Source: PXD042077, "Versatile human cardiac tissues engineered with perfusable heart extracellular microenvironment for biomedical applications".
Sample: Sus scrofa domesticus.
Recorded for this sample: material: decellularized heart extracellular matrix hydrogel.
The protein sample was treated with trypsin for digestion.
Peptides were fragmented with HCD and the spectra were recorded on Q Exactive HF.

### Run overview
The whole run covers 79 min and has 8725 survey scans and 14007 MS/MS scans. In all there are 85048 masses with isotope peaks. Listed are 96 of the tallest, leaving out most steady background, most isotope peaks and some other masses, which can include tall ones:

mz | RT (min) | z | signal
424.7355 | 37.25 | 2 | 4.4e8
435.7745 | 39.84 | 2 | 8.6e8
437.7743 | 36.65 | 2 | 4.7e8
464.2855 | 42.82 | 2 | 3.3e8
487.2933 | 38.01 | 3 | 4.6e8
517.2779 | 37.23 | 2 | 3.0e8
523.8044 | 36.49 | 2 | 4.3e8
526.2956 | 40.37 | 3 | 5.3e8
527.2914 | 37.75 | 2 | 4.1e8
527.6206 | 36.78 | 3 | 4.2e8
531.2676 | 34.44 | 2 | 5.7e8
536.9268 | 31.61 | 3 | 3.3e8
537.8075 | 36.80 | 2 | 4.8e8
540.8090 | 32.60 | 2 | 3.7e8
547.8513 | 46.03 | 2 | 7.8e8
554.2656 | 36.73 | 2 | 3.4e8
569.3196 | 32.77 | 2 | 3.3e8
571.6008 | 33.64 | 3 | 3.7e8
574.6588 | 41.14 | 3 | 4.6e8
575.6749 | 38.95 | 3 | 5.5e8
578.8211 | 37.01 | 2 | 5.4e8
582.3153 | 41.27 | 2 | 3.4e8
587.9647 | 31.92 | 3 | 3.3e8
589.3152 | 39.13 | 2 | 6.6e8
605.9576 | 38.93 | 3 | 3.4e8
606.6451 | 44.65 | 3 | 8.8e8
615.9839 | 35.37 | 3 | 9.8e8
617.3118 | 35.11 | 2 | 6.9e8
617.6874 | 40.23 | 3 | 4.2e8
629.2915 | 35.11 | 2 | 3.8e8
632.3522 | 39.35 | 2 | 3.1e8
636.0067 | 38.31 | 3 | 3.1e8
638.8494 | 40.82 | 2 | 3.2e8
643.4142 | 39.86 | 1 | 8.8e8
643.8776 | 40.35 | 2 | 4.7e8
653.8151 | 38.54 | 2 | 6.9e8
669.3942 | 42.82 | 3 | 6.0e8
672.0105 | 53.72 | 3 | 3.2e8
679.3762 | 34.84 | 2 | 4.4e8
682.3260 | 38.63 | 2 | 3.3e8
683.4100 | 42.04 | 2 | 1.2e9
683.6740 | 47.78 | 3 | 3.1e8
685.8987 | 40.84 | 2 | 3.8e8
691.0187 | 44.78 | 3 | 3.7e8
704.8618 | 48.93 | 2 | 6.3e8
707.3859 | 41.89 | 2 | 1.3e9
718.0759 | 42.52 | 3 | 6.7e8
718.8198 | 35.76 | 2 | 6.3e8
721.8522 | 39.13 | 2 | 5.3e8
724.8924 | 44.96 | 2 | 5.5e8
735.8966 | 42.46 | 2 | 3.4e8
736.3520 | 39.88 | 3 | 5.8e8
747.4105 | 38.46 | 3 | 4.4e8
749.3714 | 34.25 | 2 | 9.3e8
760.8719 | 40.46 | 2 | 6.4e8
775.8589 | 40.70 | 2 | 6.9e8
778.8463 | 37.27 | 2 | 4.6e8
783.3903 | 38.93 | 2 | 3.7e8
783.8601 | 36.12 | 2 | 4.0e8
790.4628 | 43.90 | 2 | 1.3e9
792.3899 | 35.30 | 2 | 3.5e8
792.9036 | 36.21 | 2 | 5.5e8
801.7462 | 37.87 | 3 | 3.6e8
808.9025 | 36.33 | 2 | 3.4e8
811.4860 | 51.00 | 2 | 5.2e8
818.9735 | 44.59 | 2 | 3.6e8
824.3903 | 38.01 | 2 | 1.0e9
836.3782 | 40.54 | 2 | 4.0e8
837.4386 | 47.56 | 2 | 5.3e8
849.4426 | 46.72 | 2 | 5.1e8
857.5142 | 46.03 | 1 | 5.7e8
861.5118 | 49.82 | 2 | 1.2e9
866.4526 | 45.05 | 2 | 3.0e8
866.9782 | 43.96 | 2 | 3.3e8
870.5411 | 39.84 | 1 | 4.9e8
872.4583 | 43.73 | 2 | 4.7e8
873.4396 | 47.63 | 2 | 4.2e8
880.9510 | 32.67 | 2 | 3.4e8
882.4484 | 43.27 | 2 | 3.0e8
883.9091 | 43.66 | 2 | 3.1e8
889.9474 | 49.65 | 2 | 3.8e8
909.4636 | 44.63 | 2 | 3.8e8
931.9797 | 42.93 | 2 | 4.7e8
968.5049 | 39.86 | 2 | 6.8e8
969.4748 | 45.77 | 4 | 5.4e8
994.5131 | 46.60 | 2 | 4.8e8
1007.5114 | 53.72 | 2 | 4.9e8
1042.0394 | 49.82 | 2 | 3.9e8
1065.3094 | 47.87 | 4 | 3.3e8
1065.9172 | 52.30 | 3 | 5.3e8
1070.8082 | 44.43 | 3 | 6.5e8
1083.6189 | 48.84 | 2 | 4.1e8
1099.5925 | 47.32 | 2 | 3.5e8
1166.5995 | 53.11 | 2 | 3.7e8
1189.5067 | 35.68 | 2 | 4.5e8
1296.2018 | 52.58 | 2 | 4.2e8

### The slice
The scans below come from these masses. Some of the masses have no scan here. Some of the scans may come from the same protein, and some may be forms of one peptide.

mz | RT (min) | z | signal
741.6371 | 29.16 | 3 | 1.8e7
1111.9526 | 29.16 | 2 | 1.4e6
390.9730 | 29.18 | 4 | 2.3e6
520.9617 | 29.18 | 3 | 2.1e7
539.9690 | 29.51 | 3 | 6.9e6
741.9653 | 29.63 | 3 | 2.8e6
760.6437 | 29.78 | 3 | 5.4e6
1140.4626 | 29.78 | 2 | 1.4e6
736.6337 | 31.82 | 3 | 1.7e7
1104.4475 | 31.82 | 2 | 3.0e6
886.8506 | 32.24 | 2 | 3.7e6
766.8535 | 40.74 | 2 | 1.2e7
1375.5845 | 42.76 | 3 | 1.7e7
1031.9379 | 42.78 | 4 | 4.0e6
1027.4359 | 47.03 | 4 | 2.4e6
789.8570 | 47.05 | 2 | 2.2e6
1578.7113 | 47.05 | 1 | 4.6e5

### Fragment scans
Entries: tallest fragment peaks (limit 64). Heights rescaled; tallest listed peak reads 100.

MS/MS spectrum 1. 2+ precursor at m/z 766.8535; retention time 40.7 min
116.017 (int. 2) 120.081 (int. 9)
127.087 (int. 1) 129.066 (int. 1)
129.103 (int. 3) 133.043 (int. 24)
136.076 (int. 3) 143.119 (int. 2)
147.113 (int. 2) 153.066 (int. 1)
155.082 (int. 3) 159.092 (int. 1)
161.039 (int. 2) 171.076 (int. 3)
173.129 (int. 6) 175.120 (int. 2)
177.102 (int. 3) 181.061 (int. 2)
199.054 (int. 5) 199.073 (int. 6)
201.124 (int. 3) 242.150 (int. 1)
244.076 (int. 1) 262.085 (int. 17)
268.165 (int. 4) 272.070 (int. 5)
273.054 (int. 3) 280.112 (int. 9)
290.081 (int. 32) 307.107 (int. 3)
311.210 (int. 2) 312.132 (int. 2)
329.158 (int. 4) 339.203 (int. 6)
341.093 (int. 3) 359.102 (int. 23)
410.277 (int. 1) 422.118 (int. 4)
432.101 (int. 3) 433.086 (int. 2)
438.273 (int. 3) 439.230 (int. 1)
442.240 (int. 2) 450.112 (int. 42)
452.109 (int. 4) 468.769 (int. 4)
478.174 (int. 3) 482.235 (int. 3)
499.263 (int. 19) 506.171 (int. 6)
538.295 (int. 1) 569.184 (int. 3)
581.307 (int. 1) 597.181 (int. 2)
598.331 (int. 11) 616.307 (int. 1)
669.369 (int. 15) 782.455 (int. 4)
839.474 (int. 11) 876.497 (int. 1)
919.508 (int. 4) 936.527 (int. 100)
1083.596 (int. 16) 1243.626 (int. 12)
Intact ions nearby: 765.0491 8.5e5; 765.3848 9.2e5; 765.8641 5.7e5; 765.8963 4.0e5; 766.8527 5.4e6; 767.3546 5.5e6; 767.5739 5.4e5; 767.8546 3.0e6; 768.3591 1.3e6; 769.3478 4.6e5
Explained peaks: 175.120 [y1 +R], 329.158 [y3 +D[-18.0106]G], 442.240 [y4 +L], 499.263 [y5 +G], 598.331 [y6 +V], 669.369 [y7 +A], 782.455 [y8 +L], 839.474 [y9 +G], 936.527 [y10 +P], 468.769 [y10(2+)], 1083.596 [y11 +F], 1243.626 [y12 +C[+57.0215]], 290.081 [b2 +C[+57.0215]E], 450.112 [b3 +C[+57.0215]], 597.181 [b4 +F], 312.132 [y3-NH3], 482.235 [y5-NH3], 581.307 [y6-NH3], 919.508 [y10-NH3], 272.070 [b2-H2O], 432.101 [b3-H2O], 133.043 [a1], 262.085 [a2], 422.118 [a3], 569.184 [a4], 127.087 [int. PG-CO], 155.082 [int. PG], 242.150 [int. GLA], 268.165 [int. PGL], 339.203 [int. PGLA], 438.273 [int. PGLAV], 120.081 [immonium F]
Interpretation: C[+57.0215]EC[+57.0215]FPGLAVGLD[-18.0106]GR [probable, 85%]
Source protein: Fibrillin-1 (FBN1, Q9TV36)

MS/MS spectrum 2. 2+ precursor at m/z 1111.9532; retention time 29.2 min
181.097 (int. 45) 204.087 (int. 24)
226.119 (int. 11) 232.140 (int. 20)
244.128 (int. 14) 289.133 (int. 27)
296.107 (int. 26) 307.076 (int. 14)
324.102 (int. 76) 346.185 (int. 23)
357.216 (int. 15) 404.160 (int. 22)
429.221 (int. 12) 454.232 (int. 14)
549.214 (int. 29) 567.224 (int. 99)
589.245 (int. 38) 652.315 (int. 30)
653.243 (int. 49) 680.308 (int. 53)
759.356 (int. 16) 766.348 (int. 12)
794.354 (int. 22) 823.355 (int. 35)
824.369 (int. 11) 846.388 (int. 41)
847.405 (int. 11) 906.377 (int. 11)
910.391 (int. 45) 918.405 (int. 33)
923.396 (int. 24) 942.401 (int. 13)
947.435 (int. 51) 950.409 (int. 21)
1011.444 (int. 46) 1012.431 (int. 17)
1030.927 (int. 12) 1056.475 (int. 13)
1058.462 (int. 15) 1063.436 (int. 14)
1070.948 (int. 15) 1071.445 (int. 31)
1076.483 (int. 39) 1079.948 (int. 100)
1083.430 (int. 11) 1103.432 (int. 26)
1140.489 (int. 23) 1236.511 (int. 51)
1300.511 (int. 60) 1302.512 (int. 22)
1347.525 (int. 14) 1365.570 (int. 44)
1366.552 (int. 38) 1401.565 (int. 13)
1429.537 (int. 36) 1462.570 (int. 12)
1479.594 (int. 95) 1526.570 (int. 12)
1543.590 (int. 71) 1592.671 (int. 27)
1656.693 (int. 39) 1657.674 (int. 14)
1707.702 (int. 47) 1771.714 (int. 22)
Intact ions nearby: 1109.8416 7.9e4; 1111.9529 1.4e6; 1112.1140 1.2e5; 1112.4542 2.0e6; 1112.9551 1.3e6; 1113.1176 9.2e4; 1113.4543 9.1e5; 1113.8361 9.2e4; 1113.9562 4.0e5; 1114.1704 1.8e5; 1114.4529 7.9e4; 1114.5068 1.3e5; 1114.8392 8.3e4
Explained peaks: 232.140 [y2 +GR], 346.185 [y3 +N], 653.243 [y5 +C[+57.0215]M[+15.9949]], 766.348 [y6 +I], 823.355 [y7 +G], 910.391 [y8 +S], 1011.444 [y9 +T], 1140.489 [y10 +E], 1300.511 [y11 +C[+57.0215]], 1429.537 [y12 +E], 1543.590 [y13 +N], 1656.693 [y14 +I], 1771.714 [y15 +D], 950.409 [y16(2+) +K], 324.102 [b2 +YC[+57.0215]], 567.224 [b4 +KD], 680.308 [b5 +I], 794.354 [b6 +N], 923.396 [b7 +E], 1083.430 [b8 +C[+57.0215]], 429.221 [y4-CH4SO], 759.356 [y7-CH4SO], 846.388 [y8-CH4SO], 947.435 [y9-CH4SO], 1076.483 [y10-CH4SO], 1236.511 [y11-CH4SO], 1479.594 [y13-CH4SO], 1526.570 [y13-NH3], 1707.702 [y15-CH4SO], 918.405 [y16-CH4SO(2+)], 549.214 [b4-H2O], 906.377 [b7-NH3], 296.107 [a2], 652.315 [a5], 1079.948 [prec-CH4SO(2+)], 1103.432 [prec-NH3(2+)], 244.128 [int. KD], 289.133 [int. C[+57.0215]K], 357.216 [int. KDI], 404.160 [int. C[+57.0215]KD]
Interpretation: YC[+57.0215]KDINEC[+57.0215]ETSGIC[+57.0215]M[+15.9949]NGR [secure, 99%]
Source protein: Fibrillin-1 (FBN1, Q9TV36)

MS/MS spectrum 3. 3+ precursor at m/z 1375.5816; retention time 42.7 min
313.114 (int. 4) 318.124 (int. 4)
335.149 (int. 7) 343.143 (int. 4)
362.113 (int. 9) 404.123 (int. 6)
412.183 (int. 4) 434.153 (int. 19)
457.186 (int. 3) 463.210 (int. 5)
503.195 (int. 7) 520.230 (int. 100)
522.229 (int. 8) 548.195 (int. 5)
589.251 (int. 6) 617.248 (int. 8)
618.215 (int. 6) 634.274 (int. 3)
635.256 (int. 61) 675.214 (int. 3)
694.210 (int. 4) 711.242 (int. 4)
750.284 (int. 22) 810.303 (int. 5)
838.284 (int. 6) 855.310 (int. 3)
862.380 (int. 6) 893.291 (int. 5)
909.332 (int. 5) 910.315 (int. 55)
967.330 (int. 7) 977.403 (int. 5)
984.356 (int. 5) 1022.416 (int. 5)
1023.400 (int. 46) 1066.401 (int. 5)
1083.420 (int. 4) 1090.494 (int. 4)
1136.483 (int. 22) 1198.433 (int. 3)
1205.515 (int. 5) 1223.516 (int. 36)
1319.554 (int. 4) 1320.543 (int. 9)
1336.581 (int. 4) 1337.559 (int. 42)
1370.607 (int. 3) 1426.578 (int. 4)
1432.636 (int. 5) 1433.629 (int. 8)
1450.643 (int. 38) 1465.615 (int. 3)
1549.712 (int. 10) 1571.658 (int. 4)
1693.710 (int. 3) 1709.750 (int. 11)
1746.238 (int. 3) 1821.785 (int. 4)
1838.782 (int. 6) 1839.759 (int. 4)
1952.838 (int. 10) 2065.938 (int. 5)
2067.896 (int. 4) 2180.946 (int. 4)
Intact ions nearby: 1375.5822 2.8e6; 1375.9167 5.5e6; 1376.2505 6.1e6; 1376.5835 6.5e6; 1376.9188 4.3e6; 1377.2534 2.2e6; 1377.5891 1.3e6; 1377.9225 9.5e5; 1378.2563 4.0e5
Explained peaks: 335.149 [y2 +C[+57.0215]R], 463.210 [y3 +Q], 520.230 [y4 +G], 635.256 [y5 +N[+0.9840]], 750.284 [y6 +D], 910.315 [y7 +C[+57.0215]], 1023.400 [y8 +L], 1136.483 [y9 +L], 1223.516 [y10 +S], 1337.559 [y11 +N], 1450.643 [y12 +L], 1549.712 [y13 +V], 1709.750 [y14 +C[+57.0215]], 1838.782 [y15 +E], 1952.838 [y16 +N], 2180.946 [y18 +DI], 434.153 [b3 +C[+57.0215]IC[+57.0215]], 548.195 [b4 +N], 855.310 [b7 +SGY], 984.356 [b8 +E], 1083.420 [b9 +V], 1571.658 [b14], 318.124 [y2-NH3], 893.291 [y7-NH3], 1205.515 [y10-H2O], 1319.554 [y11-H2O], 1320.543 [y11-NH3], 1432.636 [y12-H2O], 1433.629 [y12-NH3], 838.284 [b7-NH3], 967.330 [b8-NH3], 1066.401 [b9-NH3], 362.113 [int. C[+57.0215]NS], 404.123 [int. NEC[+57.0215]], 503.195 [int. NEC[+57.0215]V]
Interpretation: C[+57.0215]IC[+57.0215]NSGYEVDSTGKNC[+57.0215]VDINEC[+57.0215]VLNSLLC[+57.0215]DN[+0.9840]GQC[+57.0215]R [secure, 98%]
Source protein: Fibrillin-1 (FBN1, Q9TV36)

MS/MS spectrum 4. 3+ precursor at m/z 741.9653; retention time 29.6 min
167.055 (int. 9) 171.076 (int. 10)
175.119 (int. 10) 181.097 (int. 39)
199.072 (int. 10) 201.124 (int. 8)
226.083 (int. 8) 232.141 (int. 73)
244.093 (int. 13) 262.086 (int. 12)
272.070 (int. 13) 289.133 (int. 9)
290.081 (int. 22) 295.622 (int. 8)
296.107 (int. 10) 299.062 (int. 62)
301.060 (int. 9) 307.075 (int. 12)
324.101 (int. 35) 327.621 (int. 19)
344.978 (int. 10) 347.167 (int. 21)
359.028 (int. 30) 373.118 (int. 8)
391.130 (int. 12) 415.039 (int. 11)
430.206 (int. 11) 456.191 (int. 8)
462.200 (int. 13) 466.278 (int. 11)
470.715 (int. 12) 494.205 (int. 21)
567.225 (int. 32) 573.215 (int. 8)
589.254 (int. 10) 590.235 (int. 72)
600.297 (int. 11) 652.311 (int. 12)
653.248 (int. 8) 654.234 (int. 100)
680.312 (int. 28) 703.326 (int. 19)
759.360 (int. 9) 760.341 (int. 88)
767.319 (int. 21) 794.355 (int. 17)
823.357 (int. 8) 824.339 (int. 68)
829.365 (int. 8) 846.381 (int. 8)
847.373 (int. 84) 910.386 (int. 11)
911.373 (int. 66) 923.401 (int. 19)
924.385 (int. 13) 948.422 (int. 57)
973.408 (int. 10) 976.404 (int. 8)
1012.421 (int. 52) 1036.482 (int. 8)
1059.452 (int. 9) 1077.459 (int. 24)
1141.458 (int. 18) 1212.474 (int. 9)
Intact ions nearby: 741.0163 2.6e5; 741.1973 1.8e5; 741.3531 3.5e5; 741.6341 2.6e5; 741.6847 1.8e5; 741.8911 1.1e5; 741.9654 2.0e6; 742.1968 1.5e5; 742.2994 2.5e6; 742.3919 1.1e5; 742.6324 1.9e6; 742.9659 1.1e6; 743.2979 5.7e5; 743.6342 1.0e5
Compared with scan 2, this peptide measures about 0.98 Da heavier. Recurring here: scan 2's b2, b4, b5, b6, b7 and y2. Moved by the same mass: scan 2's y3 to 347.167, y5 to 654.234, y6 to 767.319, y7 to 824.339, y8 to 911.373.
Explained peaks: 175.119 [y1 +R], 232.141 [y2 +G], 347.167 [y3 +N[+0.9840]], 494.205 [y4 +M[+15.9949]], 654.234 [y5 +C[+57.0215]], 327.621 [y5(2+)], 767.319 [y6 +I], 824.339 [y7 +G], 911.373 [y8 +S], 456.191 [y8(2+)], 1012.421 [y9 +T], 1141.458 [y10 +E], 324.101 [b2 +YC[+57.0215]], 567.225 [b4 +KD], 680.312 [b5 +I], 794.355 [b6 +N], 923.401 [b7 +E], 462.200 [b7(2+)], 1212.474 [b9 +C[+57.0215]E], 430.206 [y4-CH4SO], 590.235 [y5-CH4SO], 295.622 [y5-CH4SO(2+)], 703.326 [y6-CH4SO], 760.341 [y7-CH4SO], 847.373 [y8-CH4SO], 948.422 [y9-CH4SO], 1077.459 [y10-CH4SO], 296.107 [a2], 652.311 [a5], 226.083 [int. NE-H2O], 244.093 [int. NE], 262.086 [int. EC[+57.0215]-CO], 272.070 [int. EC[+57.0215]-H2O], 289.133 [int. C[+57.0215]K], 290.081 [int. EC[+57.0215]], 373.118 [int. C[+57.0215]ET-H2O], 391.130 [int. C[+57.0215]ET]
Interpretation: YC[+57.0215]KDINEC[+57.0215]ETSGIC[+57.0215]M[+15.9949]N[+0.9840]GR [secure, 99%]
Source protein: Fibrillin-1 (FBN1, Q9TV36)

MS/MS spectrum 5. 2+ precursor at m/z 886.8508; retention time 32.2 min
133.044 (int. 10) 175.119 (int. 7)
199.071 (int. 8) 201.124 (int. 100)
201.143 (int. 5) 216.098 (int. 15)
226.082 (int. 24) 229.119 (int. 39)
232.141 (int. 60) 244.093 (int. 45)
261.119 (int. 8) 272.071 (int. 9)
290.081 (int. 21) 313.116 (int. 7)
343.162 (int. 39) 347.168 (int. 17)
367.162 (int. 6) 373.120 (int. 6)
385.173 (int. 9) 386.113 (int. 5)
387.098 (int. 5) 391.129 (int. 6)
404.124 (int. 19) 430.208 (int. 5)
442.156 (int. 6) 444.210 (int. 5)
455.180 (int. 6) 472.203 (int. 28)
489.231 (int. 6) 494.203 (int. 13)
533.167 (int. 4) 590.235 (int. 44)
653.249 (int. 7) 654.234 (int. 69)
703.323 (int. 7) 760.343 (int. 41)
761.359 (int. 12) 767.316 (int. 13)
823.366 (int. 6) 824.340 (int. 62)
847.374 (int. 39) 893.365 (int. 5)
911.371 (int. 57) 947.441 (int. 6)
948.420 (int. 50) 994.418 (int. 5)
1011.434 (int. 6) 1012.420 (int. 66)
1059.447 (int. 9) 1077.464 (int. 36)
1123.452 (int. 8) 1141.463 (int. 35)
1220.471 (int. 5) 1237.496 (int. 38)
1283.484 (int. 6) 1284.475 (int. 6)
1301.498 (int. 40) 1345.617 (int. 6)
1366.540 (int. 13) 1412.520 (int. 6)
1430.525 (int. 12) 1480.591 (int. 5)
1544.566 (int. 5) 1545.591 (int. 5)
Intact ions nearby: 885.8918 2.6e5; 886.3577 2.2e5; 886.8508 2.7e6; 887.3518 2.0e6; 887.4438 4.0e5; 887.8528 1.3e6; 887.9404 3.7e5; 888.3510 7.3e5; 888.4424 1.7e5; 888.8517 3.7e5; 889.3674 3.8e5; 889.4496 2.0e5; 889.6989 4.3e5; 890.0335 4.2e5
Against scan 4, the neutral mass is about 451.19 Da lighter. The peaks in common include scan 4's y3, y4, y5, y6, y7, y8, y9 and y10. Moved by the same mass: that scan's b5 to 229.119 (b2 here), b6 to 343.162 (b3 here), b7 to 472.203 (b4 here).
Explained peaks: 175.119 [y1 +R], 232.141 [y2 +G], 347.168 [y3 +N[+0.9840]], 494.203 [y4 +M[+15.9949]], 654.234 [y5 +C[+57.0215]], 767.316 [y6 +I], 824.340 [y7 +G], 911.371 [y8 +S], 1012.420 [y9 +T], 1141.463 [y10 +E], 1301.498 [y11 +C[+57.0215]], 1430.525 [y12 +E], 1544.566 [y13 +N], 229.119 [b2 +DI], 343.162 [b3 +N], 472.203 [b4 +E], 430.208 [y4-CH4SO], 590.235 [y5-CH4SO], 703.323 [y6-CH4SO], 760.343 [y7-CH4SO], 847.374 [y8-CH4SO], 893.365 [y8-H2O], 948.420 [y9-CH4SO], 994.418 [y9-H2O], 1077.464 [y10-CH4SO], 1123.452 [y10-H2O], 1237.496 [y11-CH4SO], 1283.484 [y11-H2O], 1284.475 [y11-NH3], 1366.540 [y12-CH4SO], 1412.520 [y12-H2O], 455.180 [b4-NH3], 201.124 [a2], 444.210 [a4], 216.098 [int. NE-CO], 226.082 [int. NE-H2O], 244.093 [int. NE], 272.071 [int. EC[+57.0215]-H2O], 290.081 [int. EC[+57.0215]], 373.120 [int. C[+57.0215]ET-H2O], 386.113 [int. NEC[+57.0215]-H2O], 391.129 [int. C[+57.0215]ET], 404.124 [int. NEC[+57.0215]], 533.167 [int. NEC[+57.0215]E], 133.044 [immonium C(cam)]
Interpretation: DINEC[+57.0215]ETSGIC[+57.0215]M[+15.9949]N[+0.9840]GR [secure, 99%]
Source protein: Fibrillin-1 (FBN1, Q9TV36)

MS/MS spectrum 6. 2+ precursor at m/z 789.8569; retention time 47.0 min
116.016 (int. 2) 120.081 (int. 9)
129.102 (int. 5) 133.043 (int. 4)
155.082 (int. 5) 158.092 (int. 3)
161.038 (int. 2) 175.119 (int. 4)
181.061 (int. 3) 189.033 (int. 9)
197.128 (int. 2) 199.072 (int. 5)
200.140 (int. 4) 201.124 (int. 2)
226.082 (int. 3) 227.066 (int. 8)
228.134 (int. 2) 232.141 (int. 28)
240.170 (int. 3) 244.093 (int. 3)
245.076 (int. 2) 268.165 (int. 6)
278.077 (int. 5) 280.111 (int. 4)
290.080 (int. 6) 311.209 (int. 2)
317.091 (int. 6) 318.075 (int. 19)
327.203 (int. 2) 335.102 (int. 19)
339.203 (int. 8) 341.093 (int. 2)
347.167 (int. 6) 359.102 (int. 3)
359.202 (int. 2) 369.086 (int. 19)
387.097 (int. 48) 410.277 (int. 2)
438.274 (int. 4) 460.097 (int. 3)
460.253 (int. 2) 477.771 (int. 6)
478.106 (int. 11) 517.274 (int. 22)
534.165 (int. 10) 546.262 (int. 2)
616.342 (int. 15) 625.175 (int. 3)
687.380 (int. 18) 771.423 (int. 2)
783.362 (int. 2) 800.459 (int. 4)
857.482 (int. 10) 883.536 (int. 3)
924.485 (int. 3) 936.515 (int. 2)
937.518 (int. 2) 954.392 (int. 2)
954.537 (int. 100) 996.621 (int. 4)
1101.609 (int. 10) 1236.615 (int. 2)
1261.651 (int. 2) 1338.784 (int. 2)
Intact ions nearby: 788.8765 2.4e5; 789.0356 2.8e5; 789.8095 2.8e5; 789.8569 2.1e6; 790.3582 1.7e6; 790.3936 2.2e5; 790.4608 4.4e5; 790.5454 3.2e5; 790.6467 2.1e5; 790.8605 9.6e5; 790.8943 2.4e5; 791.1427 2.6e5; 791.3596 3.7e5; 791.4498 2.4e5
Explained peaks: 175.119 [y1 +R], 232.141 [y2 +G], 347.167 [y3 +D], 460.253 [y4 +L], 517.274 [y5 +G], 616.342 [y6 +V], 687.380 [y7 +A], 800.459 [y8 +L], 857.482 [y9 +G], 954.537 [y10 +P], 477.771 [y10(2+)], 1101.609 [y11 +F], 189.033 [b1 +[+27.9949]-C[+57.0215]], 318.075 [b2 +E], 478.106 [b3 +C[+57.0215]], 625.175 [b4 +F], 158.092 [y1-NH3], 937.518 [y10-NH3], 460.097 [b3-H2O], 161.038 [a1], 290.080 [a2], 155.082 [int. PG], 228.134 [int. AVG], 268.165 [int. PGL], 339.203 [int. PGLA], 438.274 [int. PGLAV], 120.081 [immonium F], 133.043 [immonium C(cam)]
Interpretation: [+27.9949]-C[+57.0215]EC[+57.0215]FPGLAVGLDGR [probable, 90%]
Source protein: Fibrillin-1 (FBN1, Q9TV36)

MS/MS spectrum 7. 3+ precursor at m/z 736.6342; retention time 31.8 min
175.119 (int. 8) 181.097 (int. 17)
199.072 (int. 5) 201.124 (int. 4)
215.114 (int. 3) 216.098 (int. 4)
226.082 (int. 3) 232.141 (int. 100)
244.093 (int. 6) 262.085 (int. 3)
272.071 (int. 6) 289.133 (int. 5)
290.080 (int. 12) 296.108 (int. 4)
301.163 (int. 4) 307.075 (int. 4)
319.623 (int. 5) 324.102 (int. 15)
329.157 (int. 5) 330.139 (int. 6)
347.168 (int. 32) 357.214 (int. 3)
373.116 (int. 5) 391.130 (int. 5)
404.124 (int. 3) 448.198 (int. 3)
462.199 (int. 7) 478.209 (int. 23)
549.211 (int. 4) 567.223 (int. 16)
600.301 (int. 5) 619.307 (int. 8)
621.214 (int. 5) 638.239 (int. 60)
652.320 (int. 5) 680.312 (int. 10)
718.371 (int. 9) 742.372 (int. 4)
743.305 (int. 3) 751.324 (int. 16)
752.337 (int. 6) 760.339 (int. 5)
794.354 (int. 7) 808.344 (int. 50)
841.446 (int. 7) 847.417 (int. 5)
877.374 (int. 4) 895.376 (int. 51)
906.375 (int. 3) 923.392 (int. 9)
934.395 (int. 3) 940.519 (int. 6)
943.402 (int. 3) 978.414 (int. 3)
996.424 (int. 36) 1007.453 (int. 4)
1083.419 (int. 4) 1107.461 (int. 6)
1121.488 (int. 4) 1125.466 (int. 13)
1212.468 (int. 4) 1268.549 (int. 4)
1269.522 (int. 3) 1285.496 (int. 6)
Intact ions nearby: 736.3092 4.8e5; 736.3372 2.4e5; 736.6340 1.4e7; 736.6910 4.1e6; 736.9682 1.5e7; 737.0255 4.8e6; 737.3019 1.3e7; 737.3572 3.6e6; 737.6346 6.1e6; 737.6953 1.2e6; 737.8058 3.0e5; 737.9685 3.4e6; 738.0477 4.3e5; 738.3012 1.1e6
Compared with scan 4, this peptide measures about 15.99 Da lighter. Shared peaks include scan 4's b5, b6, b7, b7(2+), b9, y1, y2 and y3. Shifted by that mass, divided by the ion's charge: that scan's y4 to 478.209, y5 to 638.239, y5(2+) to 319.623, y6 to 751.324, y7 to 808.344.
Explained peaks: 175.119 [y1 +R], 232.141 [y2 +G], 347.168 [y3 +N[+0.9840]], 478.209 [y4 +M], 638.239 [y5 +C[+57.0215]], 319.623 [y5(2+)], 751.324 [y6 +I], 808.344 [y7 +G], 895.376 [y8 +S], 996.424 [y9 +T], 1125.466 [y10 +E], 1285.496 [y11 +C[+57.0215]], 324.102 [b2 +YC[+57.0215]], 567.223 [b4 +KD], 680.312 [b5 +I], 794.354 [b6 +N], 923.392 [b7 +E], 462.199 [b7(2+)], 1083.419 [b8 +C[+57.0215]], 1212.468 [b9 +E], 215.114 [y2-NH3], 329.157 [y3-H2O], 330.139 [y3-NH3], 621.214 [y5-NH3], 877.374 [y8-H2O], 978.414 [y9-H2O], 1107.461 [y10-H2O], 549.211 [b4-H2O], 906.375 [b7-NH3], 296.108 [a2], 216.098 [int. NE-CO], 226.082 [int. NE-H2O], 244.093 [int. NE], 262.085 [int. EC[+57.0215]-CO], 272.071 [int. EC[+57.0215]-H2O], 289.133 [int. C[+57.0215]K], 290.080 [int. EC[+57.0215]], 357.214 [int. KDI], 373.116 [int. C[+57.0215]ET-H2O], 391.130 [int. C[+57.0215]ET], 404.124 [int. NEC[+57.0215]]
Interpretation: YC[+57.0215]KDINEC[+57.0215]ETSGIC[+57.0215]MN[+0.9840]GR [secure, 99%]
Source protein: Fibrillin-1 (FBN1, Q9TV36)

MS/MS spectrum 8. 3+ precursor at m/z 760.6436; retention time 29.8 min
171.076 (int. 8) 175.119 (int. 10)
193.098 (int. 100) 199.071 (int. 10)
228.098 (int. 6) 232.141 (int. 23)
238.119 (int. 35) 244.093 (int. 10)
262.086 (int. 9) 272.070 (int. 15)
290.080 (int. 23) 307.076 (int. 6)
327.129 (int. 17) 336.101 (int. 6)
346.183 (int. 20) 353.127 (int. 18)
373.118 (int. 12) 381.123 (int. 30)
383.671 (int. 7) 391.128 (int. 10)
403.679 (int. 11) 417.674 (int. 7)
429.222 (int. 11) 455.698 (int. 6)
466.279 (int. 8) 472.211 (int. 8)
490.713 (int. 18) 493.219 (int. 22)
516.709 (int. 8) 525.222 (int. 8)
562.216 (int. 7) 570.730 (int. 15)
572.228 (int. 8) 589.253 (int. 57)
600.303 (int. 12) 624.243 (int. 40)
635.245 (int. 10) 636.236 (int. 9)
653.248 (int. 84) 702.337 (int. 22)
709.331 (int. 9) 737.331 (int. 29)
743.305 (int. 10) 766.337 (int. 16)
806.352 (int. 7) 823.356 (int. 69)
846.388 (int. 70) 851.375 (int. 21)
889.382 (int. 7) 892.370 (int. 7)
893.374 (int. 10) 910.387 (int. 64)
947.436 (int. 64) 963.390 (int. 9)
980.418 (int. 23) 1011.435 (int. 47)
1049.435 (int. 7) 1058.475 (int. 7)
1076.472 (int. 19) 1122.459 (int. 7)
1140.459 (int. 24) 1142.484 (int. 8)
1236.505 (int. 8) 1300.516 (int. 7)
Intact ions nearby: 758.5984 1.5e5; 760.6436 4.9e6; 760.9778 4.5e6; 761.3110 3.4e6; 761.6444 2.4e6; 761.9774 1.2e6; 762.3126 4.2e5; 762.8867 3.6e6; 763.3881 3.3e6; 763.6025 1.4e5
Against scan 2, the neutral mass is about 57.02 Da heavier. Recurring here: scan 2's y2, y3, y5, y6, y7, y8, y9 and y11. Shifted by that mass: scan 2's b2 to 381.123, b4 to 624.243, b5 to 737.331, b6 to 851.375, b7 to 980.418.
Explained peaks: 175.119 [y1 +R], 232.141 [y2 +G], 346.183 [y3 +N], 493.219 [y4 +M[+15.9949]], 653.248 [y5 +C[+57.0215]], 327.129 [y5(2+)], 766.337 [y6 +I], 383.671 [y6(2+)], 823.356 [y7 +G], 910.387 [y8 +S], 455.698 [y8(2+)], 1011.435 [y9 +T], 1300.516 [y11 +C[+57.0215]E], 381.123 [b2 +[+57.0215]-YC[+57.0215]], 624.243 [b4 +KD], 737.331 [b5 +I], 851.375 [b6 +N], 980.418 [b7 +E], 490.713 [b7(2+)], 1140.459 [b8 +C[+57.0215]], 570.730 [b8(2+)], 635.245 [b9(2+) +E], 429.222 [y4-CH4SO], 589.253 [y5-CH4SO], 702.337 [y6-CH4SO], 846.388 [y8-CH4SO], 892.370 [y8-H2O], 893.374 [y8-NH3], 947.436 [y9-CH4SO], 1122.459 [y10-H2O], 1236.505 [y11-CH4SO], 417.674 [b6-NH3(2+)], 963.390 [b7-NH3], 562.216 [b8-NH3(2+)], 193.098 [a1], 353.127 [a2], 709.331 [a5], 244.093 [int. NE], 262.086 [int. M[+15.9949]N], 272.070 [int. EC[+57.0215]-H2O], 290.080 [int. EC[+57.0215]], 373.118 [int. C[+57.0215]ET-H2O], 391.128 [int. C[+57.0215]ET]
Interpretation: [+57.0215]-YC[+57.0215]KDINEC[+57.0215]ETSGIC[+57.0215]M[+15.9949]NGR [probable, 85%]
Source protein: Fibrillin-1 (FBN1, Q9TV36)

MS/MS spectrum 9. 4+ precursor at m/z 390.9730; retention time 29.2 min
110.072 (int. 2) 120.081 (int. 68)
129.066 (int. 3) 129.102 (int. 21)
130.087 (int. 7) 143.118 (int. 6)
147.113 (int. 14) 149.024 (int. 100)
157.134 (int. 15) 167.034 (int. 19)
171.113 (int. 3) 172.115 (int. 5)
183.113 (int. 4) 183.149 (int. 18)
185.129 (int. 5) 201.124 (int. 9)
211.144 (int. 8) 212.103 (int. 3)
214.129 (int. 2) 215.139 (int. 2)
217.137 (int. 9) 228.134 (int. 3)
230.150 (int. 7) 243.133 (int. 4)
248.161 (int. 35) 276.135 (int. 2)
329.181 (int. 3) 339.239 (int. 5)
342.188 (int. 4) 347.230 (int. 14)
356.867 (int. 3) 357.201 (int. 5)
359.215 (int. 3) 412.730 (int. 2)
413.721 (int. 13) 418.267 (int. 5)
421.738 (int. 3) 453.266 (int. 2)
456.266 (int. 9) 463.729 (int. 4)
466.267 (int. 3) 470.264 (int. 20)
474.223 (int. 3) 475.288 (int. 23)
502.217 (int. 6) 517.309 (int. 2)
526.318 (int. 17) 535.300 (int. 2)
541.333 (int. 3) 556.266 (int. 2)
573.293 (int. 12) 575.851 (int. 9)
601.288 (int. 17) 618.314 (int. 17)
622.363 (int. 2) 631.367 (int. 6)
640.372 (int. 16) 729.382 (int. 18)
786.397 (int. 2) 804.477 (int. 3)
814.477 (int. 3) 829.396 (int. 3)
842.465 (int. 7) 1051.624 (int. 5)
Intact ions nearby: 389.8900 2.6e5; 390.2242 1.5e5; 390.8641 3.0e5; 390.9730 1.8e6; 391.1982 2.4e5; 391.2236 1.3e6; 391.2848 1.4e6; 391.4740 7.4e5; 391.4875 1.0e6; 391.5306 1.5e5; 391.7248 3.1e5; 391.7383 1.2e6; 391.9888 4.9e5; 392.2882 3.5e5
Explained peaks: 147.113 [y1 +K], 248.161 [y2 +T], 347.230 [y3 +V], 418.267 [y4 +A], 475.288 [y5 +G], 214.129 [b2 +RG], 342.188 [b3 +Q], 502.217 [b4 +C[+57.0215]], 601.288 [b5 +V], 729.382 [b6 +K], 413.721 [b7(2+) +P], 470.264 [b8(2+) +L], 129.102 [y1-H2O], 130.087 [y1-NH3], 230.150 [y2-H2O], 201.124 [y4-NH3(2+)], 359.215 [y7-H2O(2+)], 814.477 [y8-H2O], 474.223 [a4], 573.293 [a5], 129.066 [int. GA], 143.118 [int. AV-CO], 171.113 [int. AV], 183.149 [int. PL-CO], 211.144 [int. PL], 228.134 [int. GAV], 276.135 [int. FGA], 329.181 [int. GAVT], 339.239 [int. KPL], 120.081 [immonium F]
Interpretation: RGQC[+57.0215]VKPLFGAVTK [secure, 99%]
Source protein: Fibrillin-1 (FBN1, Q9TV36)

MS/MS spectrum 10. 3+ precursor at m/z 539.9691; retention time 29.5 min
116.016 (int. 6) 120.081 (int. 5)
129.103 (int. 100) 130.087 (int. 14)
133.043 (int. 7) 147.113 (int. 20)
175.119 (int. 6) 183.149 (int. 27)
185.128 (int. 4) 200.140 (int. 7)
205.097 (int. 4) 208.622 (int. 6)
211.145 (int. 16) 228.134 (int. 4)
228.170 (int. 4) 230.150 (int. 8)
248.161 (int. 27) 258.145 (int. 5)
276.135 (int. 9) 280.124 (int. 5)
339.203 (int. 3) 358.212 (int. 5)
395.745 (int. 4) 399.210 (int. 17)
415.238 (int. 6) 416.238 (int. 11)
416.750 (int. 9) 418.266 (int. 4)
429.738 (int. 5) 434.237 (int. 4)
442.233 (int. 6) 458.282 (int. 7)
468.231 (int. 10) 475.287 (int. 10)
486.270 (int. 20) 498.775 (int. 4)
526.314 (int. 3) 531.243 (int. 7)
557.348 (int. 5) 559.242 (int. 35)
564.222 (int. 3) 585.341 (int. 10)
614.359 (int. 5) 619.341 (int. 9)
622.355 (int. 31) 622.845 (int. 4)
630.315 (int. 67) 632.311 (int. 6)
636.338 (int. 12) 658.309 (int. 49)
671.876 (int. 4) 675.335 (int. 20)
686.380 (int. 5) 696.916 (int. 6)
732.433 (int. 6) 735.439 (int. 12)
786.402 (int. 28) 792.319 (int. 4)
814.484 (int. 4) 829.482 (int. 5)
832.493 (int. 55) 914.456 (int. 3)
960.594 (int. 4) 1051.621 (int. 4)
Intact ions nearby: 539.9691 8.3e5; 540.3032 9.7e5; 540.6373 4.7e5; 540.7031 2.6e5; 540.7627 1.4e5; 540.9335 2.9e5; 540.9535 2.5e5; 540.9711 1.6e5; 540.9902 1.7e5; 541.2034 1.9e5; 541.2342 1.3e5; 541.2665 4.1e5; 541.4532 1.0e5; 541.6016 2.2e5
Relative to scan 9, this peptide measures about 57.02 Da heavier. Recurring here: scan 9's y1, y2, y4 and y5. Shifted by that mass, divided by the ion's charge: scan 9's b3 to 399.210, b4 to 559.242, b5 to 658.309, b6 to 786.402, b7(2+) to 442.233.
Explained peaks: 147.113 [y1 +K], 248.161 [y2 +T], 418.266 [y4 +AV], 475.287 [y5 +G], 622.355 [y6 +F], 735.439 [y7 +L], 832.493 [y8 +P], 416.750 [y8(2+)], 960.594 [y9 +K], 399.210 [b3 +[+57.0215]-RGQ], 559.242 [b4 +C[+57.0215]], 280.124 [b4(2+)], 658.309 [b5 +V], 786.402 [b6 +K], 442.233 [b7(2+) +P], 498.775 [b8(2+) +L], 636.338 [b11(2+) +FGA], 129.103 [y1-H2O], 130.087 [y1-NH3], 230.150 [y2-H2O], 814.484 [y8-H2O], 531.243 [a4], 630.315 [a5], 183.149 [int. PL-CO], 205.097 [int. FG], 211.145 [int. PL], 228.134 [int. GAV], 228.170 [int. VK], 276.135 [int. FGA], 358.212 [int. PLF], 486.270 [int. PLFGA], 585.341 [int. PLFGAV], 120.081 [immonium F], 133.043 [immonium C(cam)]
Interpretation: [+57.0215]-RGQC[+57.0215]VKPLFGAVTK [favoured, 70%]
Source protein: Fibrillin-1 (FBN1, Q9TV36), if the peptide is right

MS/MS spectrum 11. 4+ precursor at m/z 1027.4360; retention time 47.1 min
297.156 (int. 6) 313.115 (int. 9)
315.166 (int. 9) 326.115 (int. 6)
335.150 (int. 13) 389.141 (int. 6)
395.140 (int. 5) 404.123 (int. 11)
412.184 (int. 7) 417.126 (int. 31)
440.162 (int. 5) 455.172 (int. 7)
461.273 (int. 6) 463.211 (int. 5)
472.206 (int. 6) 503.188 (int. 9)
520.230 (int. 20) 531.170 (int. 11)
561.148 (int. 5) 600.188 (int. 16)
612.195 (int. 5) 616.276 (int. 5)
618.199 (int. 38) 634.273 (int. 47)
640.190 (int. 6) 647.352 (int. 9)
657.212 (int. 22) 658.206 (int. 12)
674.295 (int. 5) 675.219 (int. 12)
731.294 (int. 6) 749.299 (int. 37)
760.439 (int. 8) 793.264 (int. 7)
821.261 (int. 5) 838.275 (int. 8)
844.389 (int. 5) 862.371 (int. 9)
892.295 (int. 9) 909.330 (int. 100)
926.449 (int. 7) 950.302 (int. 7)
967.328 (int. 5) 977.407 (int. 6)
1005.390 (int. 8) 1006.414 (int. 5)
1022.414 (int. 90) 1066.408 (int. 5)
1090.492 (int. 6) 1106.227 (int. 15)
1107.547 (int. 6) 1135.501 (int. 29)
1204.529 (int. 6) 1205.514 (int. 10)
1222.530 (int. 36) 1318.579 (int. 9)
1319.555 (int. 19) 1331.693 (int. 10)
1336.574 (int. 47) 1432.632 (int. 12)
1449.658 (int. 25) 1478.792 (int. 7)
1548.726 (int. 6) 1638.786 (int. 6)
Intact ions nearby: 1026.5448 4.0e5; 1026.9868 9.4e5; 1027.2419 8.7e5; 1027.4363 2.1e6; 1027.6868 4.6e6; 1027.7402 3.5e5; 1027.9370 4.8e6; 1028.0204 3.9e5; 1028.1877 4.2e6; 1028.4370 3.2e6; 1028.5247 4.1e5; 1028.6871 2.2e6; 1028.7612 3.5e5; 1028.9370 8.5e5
Compared with scan 3, the neutral mass is about 18.01 Da lighter. The peaks in common include scan 3's y2, y3 and y4.
Explained peaks: 335.150 [y2 +C[+57.0215]R], 463.211 [y3 +Q], 520.230 [y4 +G], 634.273 [y5 +N], 749.299 [y6 +D], 909.330 [y7 +C[+57.0215]], 455.172 [y7(2+)], 1022.414 [y8 +L], 1135.501 [y9 +L], 1222.530 [y10 +S], 1336.574 [y11 +N], 1449.658 [y12 +L], 1548.726 [y13 +V], 417.126 [b3 +C[+39.9949]IC[+57.0215]], 531.170 [b4 +N], 618.199 [b5 +S], 675.219 [b6 +G], 967.328 [b8 +YE], 731.294 [y6-H2O], 1005.390 [y8-NH3], 1204.529 [y10-H2O], 1205.514 [y10-NH3], 1319.555 [y11-NH3], 1432.632 [y12-NH3], 600.188 [b5-H2O], 657.212 [b6-H2O], 821.261 [b7-NH3], 950.302 [b8-NH3], 297.156 [int. LNS-H2O], 315.166 [int. LNS], 404.123 [int. NEC[+57.0215]], 472.206 [int. DINE], 503.188 [int. NEC[+57.0215]V]
Interpretation: C[+39.9949]IC[+57.0215]NSGYEVDSTGKNC[+57.0215]VDINEC[+57.0215]VLNSLLC[+57.0215]DNGQC[+57.0215]R [favoured, 75%]
Source protein: Fibrillin-1 (FBN1, Q9TV36), if the peptide is right

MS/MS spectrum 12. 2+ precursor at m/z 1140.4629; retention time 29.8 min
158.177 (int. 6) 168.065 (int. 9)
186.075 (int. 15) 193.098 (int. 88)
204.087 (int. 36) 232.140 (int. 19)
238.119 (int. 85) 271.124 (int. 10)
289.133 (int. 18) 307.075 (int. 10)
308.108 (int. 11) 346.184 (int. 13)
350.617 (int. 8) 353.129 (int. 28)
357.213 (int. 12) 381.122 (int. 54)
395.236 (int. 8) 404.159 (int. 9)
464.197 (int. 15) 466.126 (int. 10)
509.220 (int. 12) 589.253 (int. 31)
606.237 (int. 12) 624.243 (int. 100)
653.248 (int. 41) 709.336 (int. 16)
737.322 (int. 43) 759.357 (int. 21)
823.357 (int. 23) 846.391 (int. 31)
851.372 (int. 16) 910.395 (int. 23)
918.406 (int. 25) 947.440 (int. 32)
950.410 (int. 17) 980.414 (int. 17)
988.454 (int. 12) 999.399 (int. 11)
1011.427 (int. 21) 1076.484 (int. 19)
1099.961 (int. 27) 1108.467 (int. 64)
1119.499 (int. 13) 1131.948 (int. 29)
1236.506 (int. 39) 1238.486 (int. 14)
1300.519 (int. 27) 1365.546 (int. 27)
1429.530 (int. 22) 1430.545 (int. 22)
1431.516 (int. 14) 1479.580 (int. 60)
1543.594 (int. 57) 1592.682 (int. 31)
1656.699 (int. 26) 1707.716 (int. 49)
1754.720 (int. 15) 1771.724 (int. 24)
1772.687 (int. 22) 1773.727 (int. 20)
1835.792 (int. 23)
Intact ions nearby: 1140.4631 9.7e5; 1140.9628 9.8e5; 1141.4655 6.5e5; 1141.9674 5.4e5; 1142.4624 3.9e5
The same neutral mass as scan 8, at another charge and at about the same time. Shared peaks include that scan's b7, y2, y3, y5, y7, y8, y9 and y11.
Explained peaks: 232.140 [y2 +GR], 346.184 [y3 +N], 653.248 [y5 +C[+57.0215]M[+15.9949]], 823.357 [y7 +GI], 910.395 [y8 +S], 1011.427 [y9 +T], 1300.519 [y11 +C[+57.0215]E], 1429.530 [y12 +E], 1543.594 [y13 +N], 1656.699 [y14 +I], 1771.724 [y15 +D], 950.410 [y16(2+) +K], 381.122 [b2 +[+57.0215]-YC[+57.0215]], 509.220 [b3 +K], 624.243 [b4 +D], 737.322 [b5 +I], 851.372 [b6 +N], 980.414 [b7 +E], 589.253 [y5-CH4SO], 759.357 [y7-CH4SO], 846.391 [y8-CH4SO], 947.440 [y9-CH4SO], 1076.484 [y10-CH4SO], 1236.506 [y11-CH4SO], 1365.546 [y12-CH4SO], 1592.682 [y14-CH4SO], 1707.716 [y15-CH4SO], 1835.792 [y16-CH4SO], 918.406 [y16-CH4SO(2+)], 606.237 [b4-H2O], 193.098 [a1], 353.129 [a2], 709.336 [a5], 1108.467 [prec-CH4SO(2+)], 1131.948 [prec-NH3(2+)], 289.133 [int. C[+57.0215]K], 357.213 [int. KDI], 404.159 [int. C[+57.0215]KD], 1430.545 [y12 13C]
Interpretation: [+57.0215]-YC[+57.0215]KDINEC[+57.0215]ETSGIC[+57.0215]M[+15.9949]NGR [probable, 90%]
Source protein: Fibrillin-1 (FBN1, Q9TV36)

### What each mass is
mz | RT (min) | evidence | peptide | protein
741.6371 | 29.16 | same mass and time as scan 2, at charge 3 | YC[+57.0215]KDINEC[+57.0215]ETSGIC[+57.0215]M[+15.9949]NGR | FBN1
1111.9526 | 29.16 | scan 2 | YC[+57.0215]KDINEC[+57.0215]ETSGIC[+57.0215]M[+15.9949]NGR | FBN1
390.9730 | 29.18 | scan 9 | RGQC[+57.0215]VKPLFGAVTK | FBN1
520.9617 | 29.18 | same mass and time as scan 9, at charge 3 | RGQC[+57.0215]VKPLFGAVTK | FBN1
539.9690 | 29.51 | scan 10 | [+57.0215]-RGQC[+57.0215]VKPLFGAVTK (uncertain) | FBN1, if the peptide is right
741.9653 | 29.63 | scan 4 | YC[+57.0215]KDINEC[+57.0215]ETSGIC[+57.0215]M[+15.9949]N[+0.9840]GR | FBN1
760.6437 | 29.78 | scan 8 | [+57.0215]-YC[+57.0215]KDINEC[+57.0215]ETSGIC[+57.0215]M[+15.9949]NGR | FBN1
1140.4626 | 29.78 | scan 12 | [+57.0215]-YC[+57.0215]KDINEC[+57.0215]ETSGIC[+57.0215]M[+15.9949]NGR | FBN1
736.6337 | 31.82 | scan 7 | YC[+57.0215]KDINEC[+57.0215]ETSGIC[+57.0215]MN[+0.9840]GR | FBN1
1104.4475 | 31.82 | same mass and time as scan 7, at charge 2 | YC[+57.0215]KDINEC[+57.0215]ETSGIC[+57.0215]MN[+0.9840]GR | FBN1
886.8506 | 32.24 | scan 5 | DINEC[+57.0215]ETSGIC[+57.0215]M[+15.9949]N[+0.9840]GR | FBN1
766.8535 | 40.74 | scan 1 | C[+57.0215]EC[+57.0215]FPGLAVGLD[-18.0106]GR | FBN1
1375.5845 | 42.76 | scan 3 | C[+57.0215]IC[+57.0215]NSGYEVDSTGKNC[+57.0215]VDINEC[+57.0215]VLNSLLC[+57.0215]DN[+0.9840]GQC[+57.0215]R | FBN1
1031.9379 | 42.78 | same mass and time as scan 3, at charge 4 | C[+57.0215]IC[+57.0215]NSGYEVDSTGKNC[+57.0215]VDINEC[+57.0215]VLNSLLC[+57.0215]DN[+0.9840]GQC[+57.0215]R | FBN1
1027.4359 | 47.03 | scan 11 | C[+39.9949]IC[+57.0215]NSGYEVDSTGKNC[+57.0215]VDINEC[+57.0215]VLNSLLC[+57.0215]DNGQC[+57.0215]R (uncertain) | FBN1, if the peptide is right
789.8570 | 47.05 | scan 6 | [+27.9949]-C[+57.0215]EC[+57.0215]FPGLAVGLDGR | FBN1
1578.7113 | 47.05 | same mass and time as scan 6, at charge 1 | [+27.9949]-C[+57.0215]EC[+57.0215]FPGLAVGLDGR | FBN1

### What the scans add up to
- Scans 1, 2, 3, 4, 5, 6, 7, 8, 9 and 12: 5 peptides of Fibrillin-1 (FBN1, Q9TV36). These scans cover residues 610-627, 637-650, 667-680 and 748-782 of its 2871 residues. Scans 10 and 11 may belong here too.